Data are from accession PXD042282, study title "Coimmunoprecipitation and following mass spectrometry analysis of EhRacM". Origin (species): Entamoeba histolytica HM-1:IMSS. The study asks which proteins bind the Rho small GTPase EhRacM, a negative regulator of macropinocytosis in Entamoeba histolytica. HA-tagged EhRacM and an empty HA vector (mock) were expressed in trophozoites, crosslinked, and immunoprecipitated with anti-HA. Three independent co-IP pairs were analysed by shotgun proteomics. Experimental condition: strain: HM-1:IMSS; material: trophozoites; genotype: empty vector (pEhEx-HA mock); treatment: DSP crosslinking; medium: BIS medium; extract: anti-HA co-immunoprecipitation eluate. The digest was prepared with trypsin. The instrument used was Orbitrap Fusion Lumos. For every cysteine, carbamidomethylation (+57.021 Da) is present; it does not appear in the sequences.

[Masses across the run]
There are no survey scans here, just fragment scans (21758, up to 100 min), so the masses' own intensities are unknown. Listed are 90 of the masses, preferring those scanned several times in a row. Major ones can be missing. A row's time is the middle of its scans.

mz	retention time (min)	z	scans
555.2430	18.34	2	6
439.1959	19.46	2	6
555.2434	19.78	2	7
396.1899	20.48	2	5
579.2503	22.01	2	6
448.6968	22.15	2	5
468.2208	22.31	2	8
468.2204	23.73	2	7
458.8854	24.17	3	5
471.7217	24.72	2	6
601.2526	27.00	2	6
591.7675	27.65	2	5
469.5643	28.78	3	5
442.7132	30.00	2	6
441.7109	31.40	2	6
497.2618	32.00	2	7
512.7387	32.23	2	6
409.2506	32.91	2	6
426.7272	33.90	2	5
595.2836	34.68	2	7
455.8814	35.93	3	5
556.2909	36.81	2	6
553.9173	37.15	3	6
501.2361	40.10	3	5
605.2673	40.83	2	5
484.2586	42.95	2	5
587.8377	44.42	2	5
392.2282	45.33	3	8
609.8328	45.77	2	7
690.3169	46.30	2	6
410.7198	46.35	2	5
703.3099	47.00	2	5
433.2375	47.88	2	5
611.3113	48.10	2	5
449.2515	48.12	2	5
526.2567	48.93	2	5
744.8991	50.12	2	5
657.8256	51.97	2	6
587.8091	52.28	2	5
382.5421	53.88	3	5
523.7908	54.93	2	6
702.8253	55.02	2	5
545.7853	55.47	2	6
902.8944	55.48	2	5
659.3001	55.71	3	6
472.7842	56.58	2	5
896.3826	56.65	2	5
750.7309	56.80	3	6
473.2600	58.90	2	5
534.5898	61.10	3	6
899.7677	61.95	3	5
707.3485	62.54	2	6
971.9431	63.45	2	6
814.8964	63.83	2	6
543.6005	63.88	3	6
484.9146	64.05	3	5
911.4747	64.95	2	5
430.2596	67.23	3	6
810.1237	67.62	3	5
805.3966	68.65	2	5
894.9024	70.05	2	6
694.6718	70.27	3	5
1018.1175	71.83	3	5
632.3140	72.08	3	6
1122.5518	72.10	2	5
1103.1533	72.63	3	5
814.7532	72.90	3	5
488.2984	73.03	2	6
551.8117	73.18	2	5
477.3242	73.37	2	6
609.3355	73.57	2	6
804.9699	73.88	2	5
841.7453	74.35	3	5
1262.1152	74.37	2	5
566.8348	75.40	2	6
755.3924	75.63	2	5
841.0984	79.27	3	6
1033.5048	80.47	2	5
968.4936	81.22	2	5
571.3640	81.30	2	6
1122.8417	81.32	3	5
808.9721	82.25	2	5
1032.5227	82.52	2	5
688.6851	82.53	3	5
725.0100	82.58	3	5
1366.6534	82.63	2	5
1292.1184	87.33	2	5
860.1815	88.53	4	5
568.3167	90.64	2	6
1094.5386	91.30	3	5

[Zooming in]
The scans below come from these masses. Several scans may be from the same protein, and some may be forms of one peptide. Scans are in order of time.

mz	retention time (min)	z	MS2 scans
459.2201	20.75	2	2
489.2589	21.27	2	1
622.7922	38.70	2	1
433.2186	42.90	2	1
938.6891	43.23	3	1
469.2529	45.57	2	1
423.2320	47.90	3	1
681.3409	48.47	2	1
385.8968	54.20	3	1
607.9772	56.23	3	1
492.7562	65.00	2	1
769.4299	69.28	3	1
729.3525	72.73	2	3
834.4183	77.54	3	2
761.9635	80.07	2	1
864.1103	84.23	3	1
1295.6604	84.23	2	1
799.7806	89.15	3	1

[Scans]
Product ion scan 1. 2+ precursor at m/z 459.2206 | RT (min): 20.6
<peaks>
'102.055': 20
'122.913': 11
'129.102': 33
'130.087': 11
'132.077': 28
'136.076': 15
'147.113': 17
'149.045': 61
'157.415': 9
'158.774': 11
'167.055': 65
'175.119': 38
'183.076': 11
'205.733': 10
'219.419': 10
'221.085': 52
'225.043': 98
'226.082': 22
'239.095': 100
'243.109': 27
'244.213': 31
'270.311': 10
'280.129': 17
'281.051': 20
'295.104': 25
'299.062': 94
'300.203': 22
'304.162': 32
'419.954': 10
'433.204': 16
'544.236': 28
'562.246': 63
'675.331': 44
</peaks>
Assigned peaks:
175.12 → y1 +R
304.16 → y2 +E
433.20 → y3 +E
562.25 → y4 +E
675.33 → y5 +I
243.11 → b2 +NQ
544.24 → y4-18
226.08 → b2-17
102.06 → E immonium
Peptide candidates:
#1 NQIEEER [near certain]
From: Viral A-type inclusion protein repeat, putative (EHI_093850, C4LYH6)

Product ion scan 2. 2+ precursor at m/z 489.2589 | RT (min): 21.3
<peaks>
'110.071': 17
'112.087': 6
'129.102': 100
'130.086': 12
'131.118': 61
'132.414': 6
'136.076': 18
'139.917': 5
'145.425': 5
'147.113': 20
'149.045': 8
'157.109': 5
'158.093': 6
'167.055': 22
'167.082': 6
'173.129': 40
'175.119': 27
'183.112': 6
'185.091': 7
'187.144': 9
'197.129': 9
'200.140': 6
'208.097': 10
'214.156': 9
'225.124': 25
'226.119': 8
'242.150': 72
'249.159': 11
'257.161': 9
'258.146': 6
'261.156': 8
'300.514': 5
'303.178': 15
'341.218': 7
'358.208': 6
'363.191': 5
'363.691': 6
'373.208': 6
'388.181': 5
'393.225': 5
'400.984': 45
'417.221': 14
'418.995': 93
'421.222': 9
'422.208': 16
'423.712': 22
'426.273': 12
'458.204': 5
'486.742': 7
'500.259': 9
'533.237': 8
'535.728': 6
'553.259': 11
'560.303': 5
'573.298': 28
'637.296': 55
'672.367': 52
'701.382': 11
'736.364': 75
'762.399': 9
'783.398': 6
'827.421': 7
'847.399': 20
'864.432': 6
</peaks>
Assigned peaks:
147.11 → y1 +K
422.21 → y3 +M(+15.99)Q
637.30 → y5 +SQ
736.36 → y6 +V
864.43 → y7 +Q
242.15 → b2 +LQ
341.22 → b3 +V
129.10 → y1-18
130.09 → y1-17
257.16 → y2-18
258.15 → y2-17
358.21 → y3-64
533.24 → y4-17
573.30 → y5-64
672.37 → y6-64
847.40 → y7-17
423.71 → y7-18^2
225.12 → b2-17
214.16 → a2
Peptide candidates:
#1 LQVSQM(+15.99)QK [near certain]
From: non-specific serine/threonine protein kinase (EHI_156670, C4MB14)

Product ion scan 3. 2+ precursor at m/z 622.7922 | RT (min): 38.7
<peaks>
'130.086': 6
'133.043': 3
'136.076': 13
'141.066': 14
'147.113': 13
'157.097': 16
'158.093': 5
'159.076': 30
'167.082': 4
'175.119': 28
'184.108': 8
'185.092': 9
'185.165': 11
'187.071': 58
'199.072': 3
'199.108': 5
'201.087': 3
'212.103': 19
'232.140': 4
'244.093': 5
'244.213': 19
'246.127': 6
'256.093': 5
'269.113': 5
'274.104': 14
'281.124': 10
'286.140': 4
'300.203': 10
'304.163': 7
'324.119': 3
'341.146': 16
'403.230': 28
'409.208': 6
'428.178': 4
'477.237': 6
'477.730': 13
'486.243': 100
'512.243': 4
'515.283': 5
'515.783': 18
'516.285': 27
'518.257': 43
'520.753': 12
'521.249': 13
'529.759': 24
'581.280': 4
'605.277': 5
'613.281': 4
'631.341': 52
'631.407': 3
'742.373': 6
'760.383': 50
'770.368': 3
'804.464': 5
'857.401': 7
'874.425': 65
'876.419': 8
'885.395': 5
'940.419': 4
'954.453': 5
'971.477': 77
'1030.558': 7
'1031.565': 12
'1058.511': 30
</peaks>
Assigned peaks:
175.12 → y1 +R
304.16 → y2 +E
403.23 → y3 +V
518.26 → y4 +D
631.34 → y5 +L
760.38 → y6 +E
874.43 → y7 +N
971.48 → y8 +P
486.24 → y8^2
1058.51 → y9 +S
529.76 → y9^2
187.07 → b2 +GE
274.10 → b3 +S
158.09 → y1-17
742.37 → y6-18
857.40 → y7-17
954.45 → y8-17
477.24 → y8-18^2
477.73 → y8-17^2
520.75 → y9-18^2
521.25 → y9-17^2
256.09 → b3-18
159.08 → a2
157.10 → internal-SP-28
167.08 → internal-SP-18
184.11 → internal-PN-28
185.09 → internal-SP
212.10 → internal-PN
244.09 → internal-NE
341.15 → internal-PNE
428.18 → internal-ESPN
Peptide candidates:
#1 GESPNELDVER [near certain]
From: SH3 domain-containing protein (EHI_167940, C4MBA4)

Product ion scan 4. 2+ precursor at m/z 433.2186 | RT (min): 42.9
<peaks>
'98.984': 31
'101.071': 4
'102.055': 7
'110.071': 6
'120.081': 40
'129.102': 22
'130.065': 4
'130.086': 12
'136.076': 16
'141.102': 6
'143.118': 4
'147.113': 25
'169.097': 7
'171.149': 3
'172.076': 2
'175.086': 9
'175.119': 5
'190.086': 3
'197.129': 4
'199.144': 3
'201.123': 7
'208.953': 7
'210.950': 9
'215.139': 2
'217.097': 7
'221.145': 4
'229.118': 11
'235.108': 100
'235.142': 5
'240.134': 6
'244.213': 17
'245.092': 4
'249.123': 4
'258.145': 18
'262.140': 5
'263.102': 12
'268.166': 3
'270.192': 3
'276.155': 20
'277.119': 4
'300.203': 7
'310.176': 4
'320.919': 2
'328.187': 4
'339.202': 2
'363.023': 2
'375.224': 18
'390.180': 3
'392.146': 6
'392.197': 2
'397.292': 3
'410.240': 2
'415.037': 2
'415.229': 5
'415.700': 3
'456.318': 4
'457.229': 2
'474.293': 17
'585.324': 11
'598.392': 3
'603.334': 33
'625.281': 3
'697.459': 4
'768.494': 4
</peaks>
Assigned peaks:
147.11 → y1 +K
276.16 → y2 +E
375.22 → y3 +V
474.29 → y4 +V
603.33 → y5 +E
263.10 → b2 +DF
392.15 → b3 +E
129.10 → y1-18
130.09 → y1-17
258.15 → y2-18
585.32 → y5-18
245.09 → b2-18
235.11 → a2
171.15 → internal-VV-28
199.14 → internal-VV
201.12 → internal-EV-28
229.12 → internal-EV
249.12 → internal-FE-28
277.12 → internal-FE
310.18 → internal-EVV-18
328.19 → internal-EVV
457.23 → internal-EVVE
102.06 → E immonium
120.08 → F immonium
Peptide candidates:
#1 DFEVVEK [near certain]
From: non-specific serine/threonine protein kinase (EHI_156670, C4MB14)

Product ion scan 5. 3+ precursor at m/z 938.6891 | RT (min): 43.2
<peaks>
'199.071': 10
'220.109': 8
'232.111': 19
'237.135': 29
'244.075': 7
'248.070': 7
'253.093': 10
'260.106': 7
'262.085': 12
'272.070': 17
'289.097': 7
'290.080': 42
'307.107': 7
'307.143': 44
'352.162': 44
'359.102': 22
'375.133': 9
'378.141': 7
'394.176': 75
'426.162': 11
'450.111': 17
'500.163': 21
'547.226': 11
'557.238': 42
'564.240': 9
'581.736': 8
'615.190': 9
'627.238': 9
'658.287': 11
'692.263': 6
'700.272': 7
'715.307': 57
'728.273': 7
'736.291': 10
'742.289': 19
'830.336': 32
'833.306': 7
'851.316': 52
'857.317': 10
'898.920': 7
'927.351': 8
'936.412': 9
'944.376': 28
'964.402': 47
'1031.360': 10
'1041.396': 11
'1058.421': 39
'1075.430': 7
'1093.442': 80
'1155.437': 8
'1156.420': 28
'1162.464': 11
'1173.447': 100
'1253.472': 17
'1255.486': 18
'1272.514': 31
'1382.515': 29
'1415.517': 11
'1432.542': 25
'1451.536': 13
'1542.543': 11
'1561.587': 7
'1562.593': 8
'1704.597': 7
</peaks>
Assigned peaks: none made
Peptide candidates: none found

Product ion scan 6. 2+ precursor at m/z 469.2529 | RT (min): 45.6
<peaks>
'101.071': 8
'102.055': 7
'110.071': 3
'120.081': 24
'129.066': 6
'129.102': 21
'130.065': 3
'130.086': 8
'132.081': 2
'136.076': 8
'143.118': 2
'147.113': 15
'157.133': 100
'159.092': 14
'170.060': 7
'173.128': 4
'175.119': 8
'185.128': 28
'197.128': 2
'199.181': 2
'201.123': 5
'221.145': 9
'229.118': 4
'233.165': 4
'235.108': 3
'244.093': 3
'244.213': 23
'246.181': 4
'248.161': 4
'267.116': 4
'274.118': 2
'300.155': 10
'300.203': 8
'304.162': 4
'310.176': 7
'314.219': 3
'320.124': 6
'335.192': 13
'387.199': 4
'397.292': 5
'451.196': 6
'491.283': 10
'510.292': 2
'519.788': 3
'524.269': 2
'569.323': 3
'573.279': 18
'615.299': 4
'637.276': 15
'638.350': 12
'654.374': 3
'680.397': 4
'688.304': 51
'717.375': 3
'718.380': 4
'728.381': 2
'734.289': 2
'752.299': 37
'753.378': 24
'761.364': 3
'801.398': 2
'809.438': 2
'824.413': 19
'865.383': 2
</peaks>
Assigned peaks:
147.11 → y1 +K
248.16 → y2 +T
335.19 → y3 +S
491.28 → y5 +GV
638.35 → y6 +F
753.38 → y7 +D
824.41 → y8 +A
185.13 → b2 +LA
300.16 → b3 +D
129.10 → y1-18
130.09 → y1-17
157.13 → a2
320.12 → internal-DFG
120.08 → F immonium
Peptide candidates:
#1 LADFGVSTK [near certain]
From: non-specific serine/threonine protein kinase (EHI_156670, C4MB14)
Probably co-isolated: ALDWM(+15.99)ER [z=2] - y1 175.12, y2 304.16, y3 451.20, y4 637.28, y5 752.30, y6 865.38

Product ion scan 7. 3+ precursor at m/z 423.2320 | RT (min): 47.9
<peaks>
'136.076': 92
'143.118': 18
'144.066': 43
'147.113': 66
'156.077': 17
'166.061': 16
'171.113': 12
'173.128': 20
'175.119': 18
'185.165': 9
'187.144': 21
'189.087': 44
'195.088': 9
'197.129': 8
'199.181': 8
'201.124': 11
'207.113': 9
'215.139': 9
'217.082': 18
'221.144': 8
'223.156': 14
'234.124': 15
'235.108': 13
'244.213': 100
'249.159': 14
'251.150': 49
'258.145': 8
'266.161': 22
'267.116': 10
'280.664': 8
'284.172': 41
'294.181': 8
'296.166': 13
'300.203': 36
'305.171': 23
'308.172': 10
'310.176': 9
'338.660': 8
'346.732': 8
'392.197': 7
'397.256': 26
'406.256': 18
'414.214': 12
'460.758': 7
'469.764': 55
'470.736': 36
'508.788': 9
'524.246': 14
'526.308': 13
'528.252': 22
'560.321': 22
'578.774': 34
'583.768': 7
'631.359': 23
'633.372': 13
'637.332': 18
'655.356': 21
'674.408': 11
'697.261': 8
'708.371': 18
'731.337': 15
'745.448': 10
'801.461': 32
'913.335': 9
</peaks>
Assigned peaks:
147.11 → y1 +K
284.17 → y2 +H
397.26 → y3 +L
560.32 → y4 +Y
280.66 → y4^2
631.36 → y5 +A
801.46 → y7 +GL
469.76 → y8^2 +H
526.31 → y9^2 +L
217.08 → b2 +DT
524.25 → b5 +LHG
637.33 → b6 +L
708.37 → b7 +A
266.16 → y2-18
189.09 → a2
308.17 → internal-LHG
414.21 → internal-YLH
136.08 → Y immonium
Peptide candidates:
#1 DTLHGLAYLHK [near certain]
From: non-specific serine/threonine protein kinase (EHI_156670, C4MB14)

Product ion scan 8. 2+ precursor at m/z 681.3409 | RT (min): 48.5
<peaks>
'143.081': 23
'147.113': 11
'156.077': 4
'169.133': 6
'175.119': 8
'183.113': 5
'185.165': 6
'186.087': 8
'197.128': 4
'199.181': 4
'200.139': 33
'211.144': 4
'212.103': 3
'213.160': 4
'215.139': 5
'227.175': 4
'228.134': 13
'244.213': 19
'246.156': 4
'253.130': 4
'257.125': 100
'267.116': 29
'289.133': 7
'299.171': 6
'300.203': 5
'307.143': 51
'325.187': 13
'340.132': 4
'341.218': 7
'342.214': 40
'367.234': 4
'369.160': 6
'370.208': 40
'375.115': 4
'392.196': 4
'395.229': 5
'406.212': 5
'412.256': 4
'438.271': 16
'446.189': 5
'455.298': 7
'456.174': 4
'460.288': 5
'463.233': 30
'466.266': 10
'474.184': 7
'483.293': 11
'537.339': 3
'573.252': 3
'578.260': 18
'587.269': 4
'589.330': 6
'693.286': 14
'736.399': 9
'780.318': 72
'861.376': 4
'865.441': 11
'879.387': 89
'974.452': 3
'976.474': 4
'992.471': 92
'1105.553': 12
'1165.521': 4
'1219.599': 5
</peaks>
Assigned peaks:
147.11 → y1 +K
307.14 → y2 +C
406.21 → y3 +V
463.23 → y4 +G
578.26 → y5 +D
693.29 → y6 +D
780.32 → y7 +S
879.39 → y8 +V
992.47 → y9 +L
1105.55 → y10 +I
1219.60 → y11 +N
143.08 → b2 +AA
257.13 → b3 +N
370.21 → b4 +I
483.29 → b5 +L
289.13 → y2-18
861.38 → y8-18
974.45 → y9-18
466.27 → b5-17
342.21 → a4
455.30 → a5
185.17 → internal-LV-28
186.09 → internal-AN
199.18 → internal-IL-28
200.14 → internal-NI-28
213.16 → internal-LV
227.18 → internal-IL
228.13 → internal-NI
299.17 → internal-ANI
341.22 → internal-NIL
375.12 → internal-SDDG
412.26 → internal-ANIL
Peptide candidates:
#1 AANILVSDDGVCK [near certain]
From: non-specific serine/threonine protein kinase (EHI_156670, C4MB14)

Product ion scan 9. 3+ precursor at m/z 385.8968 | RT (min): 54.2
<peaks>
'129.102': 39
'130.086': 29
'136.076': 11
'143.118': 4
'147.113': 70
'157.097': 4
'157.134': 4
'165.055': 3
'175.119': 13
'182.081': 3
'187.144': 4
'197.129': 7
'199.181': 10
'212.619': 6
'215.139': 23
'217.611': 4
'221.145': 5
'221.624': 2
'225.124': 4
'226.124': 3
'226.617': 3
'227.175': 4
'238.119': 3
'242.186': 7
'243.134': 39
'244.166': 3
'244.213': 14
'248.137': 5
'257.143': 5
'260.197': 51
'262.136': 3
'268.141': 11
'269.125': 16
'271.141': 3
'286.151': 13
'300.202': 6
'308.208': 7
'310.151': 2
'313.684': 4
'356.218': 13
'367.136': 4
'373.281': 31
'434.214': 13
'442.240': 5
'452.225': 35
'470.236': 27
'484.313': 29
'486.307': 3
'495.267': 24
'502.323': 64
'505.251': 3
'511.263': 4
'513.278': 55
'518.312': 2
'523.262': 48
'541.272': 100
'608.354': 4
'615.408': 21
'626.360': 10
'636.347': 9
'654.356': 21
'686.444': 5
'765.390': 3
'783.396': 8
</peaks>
Assigned peaks:
147.11 → y1 +K
260.20 → y2 +L
373.28 → y3 +L
187.14 → y3^2
502.32 → y4 +E
615.41 → y5 +L
308.21 → y5^2
686.44 → y6 +A
286.15 → b2 +ER
470.24 → b4 +PS
541.27 → b5 +A
271.14 → b5^2
654.36 → b6 +L
783.40 → b7 +E
129.10 → y1-18
130.09 → y1-17
242.19 → y2-18
484.31 → y4-18
268.14 → b2-18
269.13 → b2-17
452.23 → b4-18
226.62 → b4-18^2
523.26 → b5-18
262.14 → b5-18^2
636.35 → b6-18
765.39 → b7-18
442.24 → a4
513.28 → a5
626.36 → a6
199.18 → internal-LL-28
215.14 → internal-LE-28
225.12 → internal-LE-18
227.18 → internal-LL
243.13 → internal-LE
356.22 → internal-LEL
Peptide candidates:
#1 ERPSALELLK [near certain]
From: non-specific serine/threonine protein kinase (EHI_156670, C4MB14)

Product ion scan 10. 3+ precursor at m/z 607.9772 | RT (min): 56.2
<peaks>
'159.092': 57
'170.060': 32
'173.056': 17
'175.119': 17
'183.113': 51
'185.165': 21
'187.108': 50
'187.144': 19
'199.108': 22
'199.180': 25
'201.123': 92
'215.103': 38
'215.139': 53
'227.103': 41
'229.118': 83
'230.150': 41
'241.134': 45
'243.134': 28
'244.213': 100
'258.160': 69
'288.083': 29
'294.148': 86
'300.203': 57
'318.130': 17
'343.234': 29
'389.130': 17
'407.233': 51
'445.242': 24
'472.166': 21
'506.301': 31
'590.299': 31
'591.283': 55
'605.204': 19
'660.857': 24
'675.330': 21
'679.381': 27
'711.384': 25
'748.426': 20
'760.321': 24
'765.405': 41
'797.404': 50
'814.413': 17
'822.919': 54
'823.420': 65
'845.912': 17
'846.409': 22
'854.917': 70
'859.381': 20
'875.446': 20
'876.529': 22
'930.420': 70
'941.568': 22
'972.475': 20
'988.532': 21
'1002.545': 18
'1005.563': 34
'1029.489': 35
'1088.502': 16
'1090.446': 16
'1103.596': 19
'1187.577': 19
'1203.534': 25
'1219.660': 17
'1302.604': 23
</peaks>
Assigned peaks:
294.15 → y2 +M(+15.99)K
407.23 → y3 +L
506.30 → y4 +V
748.43 → y6 +EI
876.53 → y7 +K
1005.56 → y8 +E
1219.66 → y10 +DV
660.86 → y11^2 +T
711.38 → y12^2 +T
797.40 → y14^2 +GD
854.92 → y15^2 +D
229.12 → b2 +ID
1203.53 → b11
230.15 → y2-64
343.23 → y3-64
941.57 → y8-64
988.53 → y8-17
679.38 → y12-64^2
765.41 → y14-64^2
822.92 → y15-64^2
845.91 → y15-18^2
846.41 → y15-17^2
201.12 → a2
288.08 → internal-DGD
318.13 → internal-DTT
389.13 → internal-DGDT
823.42 → y15-64^2+i
Peptide candidates:
#1 IDGDTTDVEKEIVLM(+15.99)K [near certain]
From: non-specific serine/threonine protein kinase (EHI_156670, C4MB14)

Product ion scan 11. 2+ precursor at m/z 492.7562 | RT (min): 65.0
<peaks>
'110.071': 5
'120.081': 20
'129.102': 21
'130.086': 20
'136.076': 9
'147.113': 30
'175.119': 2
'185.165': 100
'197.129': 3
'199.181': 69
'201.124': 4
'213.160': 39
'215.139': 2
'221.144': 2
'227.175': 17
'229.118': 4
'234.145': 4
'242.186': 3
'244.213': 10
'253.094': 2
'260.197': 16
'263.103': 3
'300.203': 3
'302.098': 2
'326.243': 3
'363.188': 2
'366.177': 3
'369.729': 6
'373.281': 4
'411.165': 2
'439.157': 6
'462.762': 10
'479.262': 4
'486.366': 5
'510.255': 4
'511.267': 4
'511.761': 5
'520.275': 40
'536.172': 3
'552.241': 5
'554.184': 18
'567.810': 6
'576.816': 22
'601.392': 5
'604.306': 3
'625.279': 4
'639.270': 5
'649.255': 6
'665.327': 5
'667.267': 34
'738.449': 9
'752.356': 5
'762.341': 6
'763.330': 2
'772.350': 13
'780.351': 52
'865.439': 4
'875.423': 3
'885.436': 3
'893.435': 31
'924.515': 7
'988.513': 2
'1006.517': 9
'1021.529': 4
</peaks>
Assigned peaks:
147.11 → y1 +K
234.15 → y2 +S
363.19 → y3 +E
510.26 → y4 +F
625.28 → y5 +D
772.35 → y6 +F
885.44 → y7 +L
213.16 → b2 +VL
129.10 → y1-18
130.09 → y1-17
185.17 → a2
120.08 → F immonium
Peptide candidates:
#1 VLFDFESK [near certain]
From: SH3 domain-containing protein (EHI_167940, C4MBA4)

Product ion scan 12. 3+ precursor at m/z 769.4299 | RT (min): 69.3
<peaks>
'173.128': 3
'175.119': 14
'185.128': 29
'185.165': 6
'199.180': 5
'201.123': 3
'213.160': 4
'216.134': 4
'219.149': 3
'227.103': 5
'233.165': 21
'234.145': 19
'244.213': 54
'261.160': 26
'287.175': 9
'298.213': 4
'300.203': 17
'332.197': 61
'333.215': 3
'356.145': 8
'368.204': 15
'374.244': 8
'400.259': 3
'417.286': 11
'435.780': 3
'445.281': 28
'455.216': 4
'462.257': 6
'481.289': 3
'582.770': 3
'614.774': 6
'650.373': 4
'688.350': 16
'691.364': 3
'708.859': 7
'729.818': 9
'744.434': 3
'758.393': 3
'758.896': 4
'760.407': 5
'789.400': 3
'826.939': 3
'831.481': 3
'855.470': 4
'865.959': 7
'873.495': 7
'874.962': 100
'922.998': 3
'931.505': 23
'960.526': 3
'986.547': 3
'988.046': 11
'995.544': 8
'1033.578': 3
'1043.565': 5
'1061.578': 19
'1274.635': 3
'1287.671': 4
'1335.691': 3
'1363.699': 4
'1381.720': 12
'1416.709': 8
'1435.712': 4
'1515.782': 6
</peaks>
Assigned peaks:
234.15 → y2 +SK
333.22 → y3 +V
462.26 → y4 +E
688.35 → y6 +PE
789.40 → y7 +T
1381.72 → y13
691.36 → y13^2
874.96 → y16^2 +PNR
931.51 → y17^2 +I
988.05 → y18^2 +L
1061.58 → y19^2 +F
185.13 → b2 +AI
332.20 → b3 +F
445.28 → b4 +L
216.13 → y2-18
1363.70 → y13-18
760.41 → y14-18^2
865.96 → y16-18^2
923.00 → y17-17^2
417.29 → a4
173.13 → internal-LS-28
201.12 → internal-LS
227.10 → internal-PE
233.17 → internal-IF-28
261.16 → internal-IF
356.15 → internal-PEE
368.20 → internal-PNR
374.24 → internal-IFL
455.22 → internal-PEEV
481.29 → internal-IPNR
Peptide candidates:
#1 AIFLIPNRPPPTLSTPEEVSK [near certain]
From: non-specific serine/threonine protein kinase (EHI_156670, C4MB14)

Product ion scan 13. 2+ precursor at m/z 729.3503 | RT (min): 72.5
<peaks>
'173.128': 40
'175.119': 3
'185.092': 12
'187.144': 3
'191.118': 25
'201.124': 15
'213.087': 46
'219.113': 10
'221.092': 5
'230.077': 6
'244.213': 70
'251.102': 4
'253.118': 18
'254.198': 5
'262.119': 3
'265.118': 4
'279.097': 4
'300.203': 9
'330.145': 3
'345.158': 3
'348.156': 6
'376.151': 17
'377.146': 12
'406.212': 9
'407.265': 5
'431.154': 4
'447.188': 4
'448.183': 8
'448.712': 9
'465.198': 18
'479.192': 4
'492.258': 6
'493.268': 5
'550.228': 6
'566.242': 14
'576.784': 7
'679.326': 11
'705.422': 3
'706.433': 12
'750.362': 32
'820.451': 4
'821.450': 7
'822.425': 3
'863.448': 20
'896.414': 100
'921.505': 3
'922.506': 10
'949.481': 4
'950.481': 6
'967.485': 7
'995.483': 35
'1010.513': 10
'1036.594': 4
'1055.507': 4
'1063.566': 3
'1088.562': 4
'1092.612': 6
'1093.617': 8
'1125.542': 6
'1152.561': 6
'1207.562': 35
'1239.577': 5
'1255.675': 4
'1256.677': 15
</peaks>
Assigned peaks:
406.21 → y3 +CVK
566.24 → y4 +C
679.33 → y5 +L
750.36 → y6 +A
863.45 → y7 +I
1010.51 → y8 +F
1125.54 → y9 +D
1239.58 → y10 +N
219.11 → b2 +AF
448.18 → b4 +ND
431.15 → b4-17
191.12 → a2
Peptide candidates:
#1 AFNDFIALCCVK [near certain]
From: non-specific serine/threonine protein kinase (EHI_156670, C4MB14)

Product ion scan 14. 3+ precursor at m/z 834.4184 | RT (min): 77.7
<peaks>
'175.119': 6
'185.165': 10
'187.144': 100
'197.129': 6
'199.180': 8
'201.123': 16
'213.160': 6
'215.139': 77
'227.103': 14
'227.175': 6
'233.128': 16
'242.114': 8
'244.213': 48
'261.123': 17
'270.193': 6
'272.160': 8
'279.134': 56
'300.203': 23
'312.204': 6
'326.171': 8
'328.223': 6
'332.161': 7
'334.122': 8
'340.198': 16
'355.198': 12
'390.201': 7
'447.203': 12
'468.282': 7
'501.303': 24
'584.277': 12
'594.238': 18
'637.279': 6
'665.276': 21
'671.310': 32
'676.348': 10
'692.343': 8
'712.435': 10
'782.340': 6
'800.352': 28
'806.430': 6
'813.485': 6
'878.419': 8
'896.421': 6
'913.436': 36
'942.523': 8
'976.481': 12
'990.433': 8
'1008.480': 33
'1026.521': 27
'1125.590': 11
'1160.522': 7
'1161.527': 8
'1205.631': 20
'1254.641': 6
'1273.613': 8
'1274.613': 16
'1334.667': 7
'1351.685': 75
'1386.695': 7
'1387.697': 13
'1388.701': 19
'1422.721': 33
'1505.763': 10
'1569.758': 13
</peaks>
Assigned peaks:
390.20 → y3 +NEK
584.28 → y5 +GH
671.31 → y6 +S
800.35 → y7 +E
913.44 → y8 +L
1026.52 → y9 +I
1125.59 → y10 +V
1254.64 → y11 +E
1351.69 → y12 +P
676.35 → y12^2
1422.72 → y13 +A
1569.76 → y14 +M(+15.99)
878.42 → y15^2 +W
1008.48 → y17^2 +PY
215.14 → b2 +TL
328.22 → b3 +I
782.34 → y7-18
1334.67 → y12-17
1505.76 → y14-64
976.48 → y17-64^2
197.13 → b2-18
468.28 → b5-18
187.14 → a2
185.17 → internal-VI-28
199.18 → internal-LI-28
213.16 → internal-VI
227.10 → internal-PE
227.18 → internal-LI
233.13 → internal-PY-28
261.12 → internal-PY
272.16 → internal-IGT
326.17 → internal-PEV
334.12 → internal-WM(+15.99)
447.20 → internal-PYW
594.24 → internal-PYWM(+15.99)
665.28 → internal-PYWM(+15.99)A
Peptide candidates:
#1 TLIGTPYWM(+15.99)APEVILESGHNEK [near certain]
From: non-specific serine/threonine protein kinase (EHI_156670, C4MB14)

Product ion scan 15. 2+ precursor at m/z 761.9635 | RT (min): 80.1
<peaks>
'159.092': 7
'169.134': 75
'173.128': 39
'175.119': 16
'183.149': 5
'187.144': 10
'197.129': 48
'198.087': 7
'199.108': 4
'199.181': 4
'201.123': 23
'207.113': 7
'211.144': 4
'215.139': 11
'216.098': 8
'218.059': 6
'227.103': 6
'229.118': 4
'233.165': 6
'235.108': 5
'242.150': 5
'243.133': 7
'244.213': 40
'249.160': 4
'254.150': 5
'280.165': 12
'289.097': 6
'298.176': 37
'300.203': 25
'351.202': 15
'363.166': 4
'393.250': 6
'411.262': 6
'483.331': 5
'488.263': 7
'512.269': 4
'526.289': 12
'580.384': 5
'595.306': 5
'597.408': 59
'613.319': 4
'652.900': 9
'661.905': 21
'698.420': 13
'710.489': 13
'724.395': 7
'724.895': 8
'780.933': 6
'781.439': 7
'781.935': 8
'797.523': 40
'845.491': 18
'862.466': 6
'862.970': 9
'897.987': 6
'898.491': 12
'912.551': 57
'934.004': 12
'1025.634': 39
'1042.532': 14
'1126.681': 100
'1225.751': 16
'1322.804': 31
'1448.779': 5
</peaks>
Assigned peaks:
175.12 → y1 +R
597.41 → y5
710.49 → y6 +I
797.52 → y7 +S
912.55 → y8 +D
1025.63 → y9 +L
1126.68 → y10 +T
1225.75 → y11 +V
1322.80 → y12 +P
661.91 → y12^2
201.12 → b2 +TV
298.18 → b3 +P
483.33 → y4-17
580.38 → y5-17
652.90 → y12-18^2
280.17 → b3-18
173.13 → a2
169.13 → internal-VP-28
183.15 → internal-IP-28
187.14 → internal-TL-28
197.13 → internal-VP
211.14 → internal-IP
215.14 → internal-TL
229.12 → internal-LD
411.26 → internal-PVTL
526.29 → internal-PVTLD
613.32 → internal-PVTLDS
Peptide candidates:
#1 TVPVTLDSIPIIVR [near certain]
From: Glucosidase II subunit alpha (EHI_023430, C4LUQ2)

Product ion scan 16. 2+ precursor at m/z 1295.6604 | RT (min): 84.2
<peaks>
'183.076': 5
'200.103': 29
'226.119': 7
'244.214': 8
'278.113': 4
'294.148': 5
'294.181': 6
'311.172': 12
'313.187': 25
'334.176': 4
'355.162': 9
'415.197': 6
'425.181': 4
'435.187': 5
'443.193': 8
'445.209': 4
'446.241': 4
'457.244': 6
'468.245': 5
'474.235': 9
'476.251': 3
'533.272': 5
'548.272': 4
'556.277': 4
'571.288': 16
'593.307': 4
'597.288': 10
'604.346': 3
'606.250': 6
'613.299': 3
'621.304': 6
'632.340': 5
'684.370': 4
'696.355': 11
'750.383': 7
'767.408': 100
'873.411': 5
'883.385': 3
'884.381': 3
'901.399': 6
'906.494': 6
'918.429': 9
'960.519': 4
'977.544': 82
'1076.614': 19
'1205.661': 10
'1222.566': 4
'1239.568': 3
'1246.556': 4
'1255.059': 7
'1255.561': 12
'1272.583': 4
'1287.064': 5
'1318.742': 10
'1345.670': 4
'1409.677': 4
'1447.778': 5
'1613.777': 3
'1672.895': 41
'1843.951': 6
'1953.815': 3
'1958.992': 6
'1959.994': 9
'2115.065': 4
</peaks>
Assigned peaks:
294.18 → y2 +FK
457.24 → y3 +Y
571.29 → y4 +N
767.41 → y6 +PV
977.54 → y8 +PI
1076.61 → y9 +V
1205.66 → y10 +E
1318.74 → y11 +L
1447.78 → y12 +E
1672.90 → y14 +PQ
1843.95 → y16 +GN
1958.99 → y17 +D
2115.07 → y19 +GV
200.10 → b2 +AQ
313.19 → b3 +L
476.25 → b4 +Y
533.27 → b5 +G
632.34 → b6 +V
918.43 → b9 +DGN
1272.58 → b12 +PQE
1613.78 → b15 +LEV
750.38 → y6-17
960.52 → y8-17
183.08 → b2-17
901.40 → b9-17
1255.56 → b12-17
604.35 → a6
226.12 → internal-PQ
278.11 → internal-NY
311.17 → internal-PVN
334.18 → internal-LYG
355.16 → internal-PQE
425.18 → internal-NYF
435.19 → internal-YGVD
468.25 → internal-PQEL
474.24 → internal-PVNY
597.29 → internal-PQELE
621.30 → internal-PVNYF
684.37 → internal-PIPVNY
696.36 → internal-PQELEV
1959.99 → y17+i
Peptide candidates:
#1 AQLYGVDGNPQELEVPIPVNYFK [near certain]
From: rhomboid protease (EHI_197460, C4LVG2)

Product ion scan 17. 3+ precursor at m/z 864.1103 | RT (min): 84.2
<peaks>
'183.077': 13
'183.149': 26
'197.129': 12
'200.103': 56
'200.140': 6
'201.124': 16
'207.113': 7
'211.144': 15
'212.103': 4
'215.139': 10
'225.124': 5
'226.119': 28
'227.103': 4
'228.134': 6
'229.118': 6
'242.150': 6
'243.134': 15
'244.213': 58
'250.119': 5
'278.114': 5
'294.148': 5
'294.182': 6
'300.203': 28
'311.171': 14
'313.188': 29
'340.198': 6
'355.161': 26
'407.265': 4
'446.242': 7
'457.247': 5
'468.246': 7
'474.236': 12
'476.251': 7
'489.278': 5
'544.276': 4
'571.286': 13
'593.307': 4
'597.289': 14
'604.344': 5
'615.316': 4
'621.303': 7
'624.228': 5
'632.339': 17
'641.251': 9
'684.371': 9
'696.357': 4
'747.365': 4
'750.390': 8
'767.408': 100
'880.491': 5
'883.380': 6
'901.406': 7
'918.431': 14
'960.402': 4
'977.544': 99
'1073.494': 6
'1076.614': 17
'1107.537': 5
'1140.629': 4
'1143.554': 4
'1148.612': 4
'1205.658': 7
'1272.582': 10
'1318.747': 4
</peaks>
Same neutral mass as scan 16, in a different charge state and at about the same time. Recurring here: that scan's y2, y3, y4, y6, y8, y9, y10 and y11.
Assigned peaks:
294.18 → y2 +FK
457.25 → y3 +Y
571.29 → y4 +N
767.41 → y6 +PV
880.49 → y7 +I
977.54 → y8 +P
489.28 → y8^2
1076.61 → y9 +V
1205.66 → y10 +E
1318.75 → y11 +L
200.10 → b2 +AQ
313.19 → b3 +L
476.25 → b4 +Y
632.34 → b6 +GV
747.37 → b7 +D
918.43 → b9 +GN
1143.55 → b11 +PQ
1272.58 → b12 +E
750.39 → y6-17
183.08 → b2-17
615.32 → b6-17
901.41 → b9-17
604.34 → a6
183.15 → internal-PI-28
197.13 → internal-VP
201.12 → internal-EV-28
211.14 → internal-PI
212.10 → internal-NP
215.14 → internal-EL-28
225.12 → internal-EL-18
226.12 → internal-PQ
229.12 → internal-EV
242.15 → internal-QL
243.13 → internal-EL
250.12 → internal-NY-28
278.11 → internal-NY
311.17 → internal-PVN
355.16 → internal-PQE
407.27 → internal-VPIP
468.25 → internal-PQEL
474.24 → internal-PVNY
597.29 → internal-PQELE
621.30 → internal-PVNYF
684.37 → internal-PIPVNY
696.36 → internal-PQELEV
Peptide candidates:
#1 AQLYGVDGNPQELEVPIPVNYFK [near certain]
From: rhomboid protease (EHI_197460, C4LVG2)

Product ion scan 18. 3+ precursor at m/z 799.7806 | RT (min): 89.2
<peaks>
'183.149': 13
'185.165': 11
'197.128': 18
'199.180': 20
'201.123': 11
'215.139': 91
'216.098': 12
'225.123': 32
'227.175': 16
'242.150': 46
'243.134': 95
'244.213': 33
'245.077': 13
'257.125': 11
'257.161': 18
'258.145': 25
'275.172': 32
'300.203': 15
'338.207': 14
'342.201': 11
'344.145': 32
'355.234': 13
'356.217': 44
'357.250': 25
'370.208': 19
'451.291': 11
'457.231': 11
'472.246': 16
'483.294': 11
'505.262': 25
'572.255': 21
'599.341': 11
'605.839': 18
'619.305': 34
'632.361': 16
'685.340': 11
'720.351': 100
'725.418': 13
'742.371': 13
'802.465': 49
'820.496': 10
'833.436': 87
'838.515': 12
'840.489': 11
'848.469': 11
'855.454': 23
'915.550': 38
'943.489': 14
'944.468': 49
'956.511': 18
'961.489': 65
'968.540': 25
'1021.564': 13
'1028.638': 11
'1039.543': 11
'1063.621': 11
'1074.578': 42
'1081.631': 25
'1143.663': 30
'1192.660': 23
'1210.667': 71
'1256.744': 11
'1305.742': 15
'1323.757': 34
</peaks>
Assigned peaks:
275.17 → y2 +QK
505.26 → y4 +TE
619.31 → y5 +N
720.35 → y6 +T
833.44 → y7 +L
961.49 → y8 +Q
1074.58 → y9 +I
1021.56 → y17^2
243.13 → b2 +EL
356.22 → b3 +I
725.42 → b6 +IQQ
1081.63 → b9 +LKD
1210.67 → b10 +E
605.84 → b10^2
1323.76 → b11 +I
257.16 → y2-18
258.15 → y2-17
943.49 → y8-18
944.47 → y8-17
472.25 → y8-18^2
956.51 → y16-17^2
225.12 → b2-18
338.21 → b3-18
451.29 → b4-18
820.50 → b7-18
1063.62 → b9-18
1192.66 → b10-18
1305.74 → b11-18
215.14 → a2
199.18 → internal-LI-28
216.10 → internal-TN
227.18 → internal-LI
242.15 → internal-IQ
245.08 → internal-DE
257.13 → internal-QQ
355.23 → internal-IIQ
370.21 → internal-IQQ
483.29 → internal-IIQQ
Peptide candidates:
#1 ELIIQQLKDEIIQLTNTEQK [near certain]
From: Viral A-type inclusion protein repeat, putative (EHI_093850, C4LYH6)

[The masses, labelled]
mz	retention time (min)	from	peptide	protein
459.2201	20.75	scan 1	NQIEEER	Viral A-type inclusion protein repeat, putative (C4LYH6)
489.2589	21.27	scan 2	LQVSQM(+15.99)QK	non-specific serine/threonine protein kinase (C4MB14)
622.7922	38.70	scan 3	GESPNELDVER	SH3 domain-containing protein (C4MBA4)
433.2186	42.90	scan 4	DFEVVEK	non-specific serine/threonine protein kinase (C4MB14)
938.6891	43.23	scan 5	unassigned	-
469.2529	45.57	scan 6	LADFGVSTK	non-specific serine/threonine protein kinase (C4MB14)
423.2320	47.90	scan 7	DTLHGLAYLHK	non-specific serine/threonine protein kinase (C4MB14)
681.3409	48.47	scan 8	AANILVSDDGVCK	non-specific serine/threonine protein kinase (C4MB14)
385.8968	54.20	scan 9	ERPSALELLK	non-specific serine/threonine protein kinase (C4MB14)
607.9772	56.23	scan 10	IDGDTTDVEKEIVLM(+15.99)K	non-specific serine/threonine protein kinase (C4MB14)
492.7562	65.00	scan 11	VLFDFESK	SH3 domain-containing protein (C4MBA4)
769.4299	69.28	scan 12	AIFLIPNRPPPTLSTPEEVSK	non-specific serine/threonine protein kinase (C4MB14)
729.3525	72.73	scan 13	AFNDFIALCCVK	non-specific serine/threonine protein kinase (C4MB14)
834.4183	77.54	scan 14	TLIGTPYWM(+15.99)APEVILESGHNEK	non-specific serine/threonine protein kinase (C4MB14)
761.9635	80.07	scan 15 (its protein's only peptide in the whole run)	TVPVTLDSIPIIVR	Glucosidase II subunit alpha (C4LUQ2) (rests on one peptide)
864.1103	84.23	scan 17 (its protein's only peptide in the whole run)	AQLYGVDGNPQELEVPIPVNYFK	rhomboid protease (C4LVG2) (rests on one peptide)
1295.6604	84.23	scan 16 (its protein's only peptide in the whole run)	AQLYGVDGNPQELEVPIPVNYFK	rhomboid protease (C4LVG2) (rests on one peptide)
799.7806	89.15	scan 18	ELIIQQLKDEIIQLTNTEQK	Viral A-type inclusion protein repeat, putative (C4LYH6)

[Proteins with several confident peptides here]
- Scans 1 and 18: 2 peptides of Viral A-type inclusion protein repeat, putative (EHI_093850, C4LYH6). These scans cover residues 448-467 and 842-848 of its 1387 residues.
- Scans 2, 4, 6, 7, 8, 9, 10, 12, 13 and 14: 10 peptides of non-specific serine/threonine protein kinase (EHI_156670, C4MB14). These scans cover residues 7-14, 24-30, 58-73, 127-137, 147-168, 178-199, 227-259 and 263-272 of its 354 residues.
- Scans 3 and 11: 2 peptides of SH3 domain-containing protein (EHI_167940, C4MBA4). These scans cover residues 64-71 and 287-297 of its 886 residues.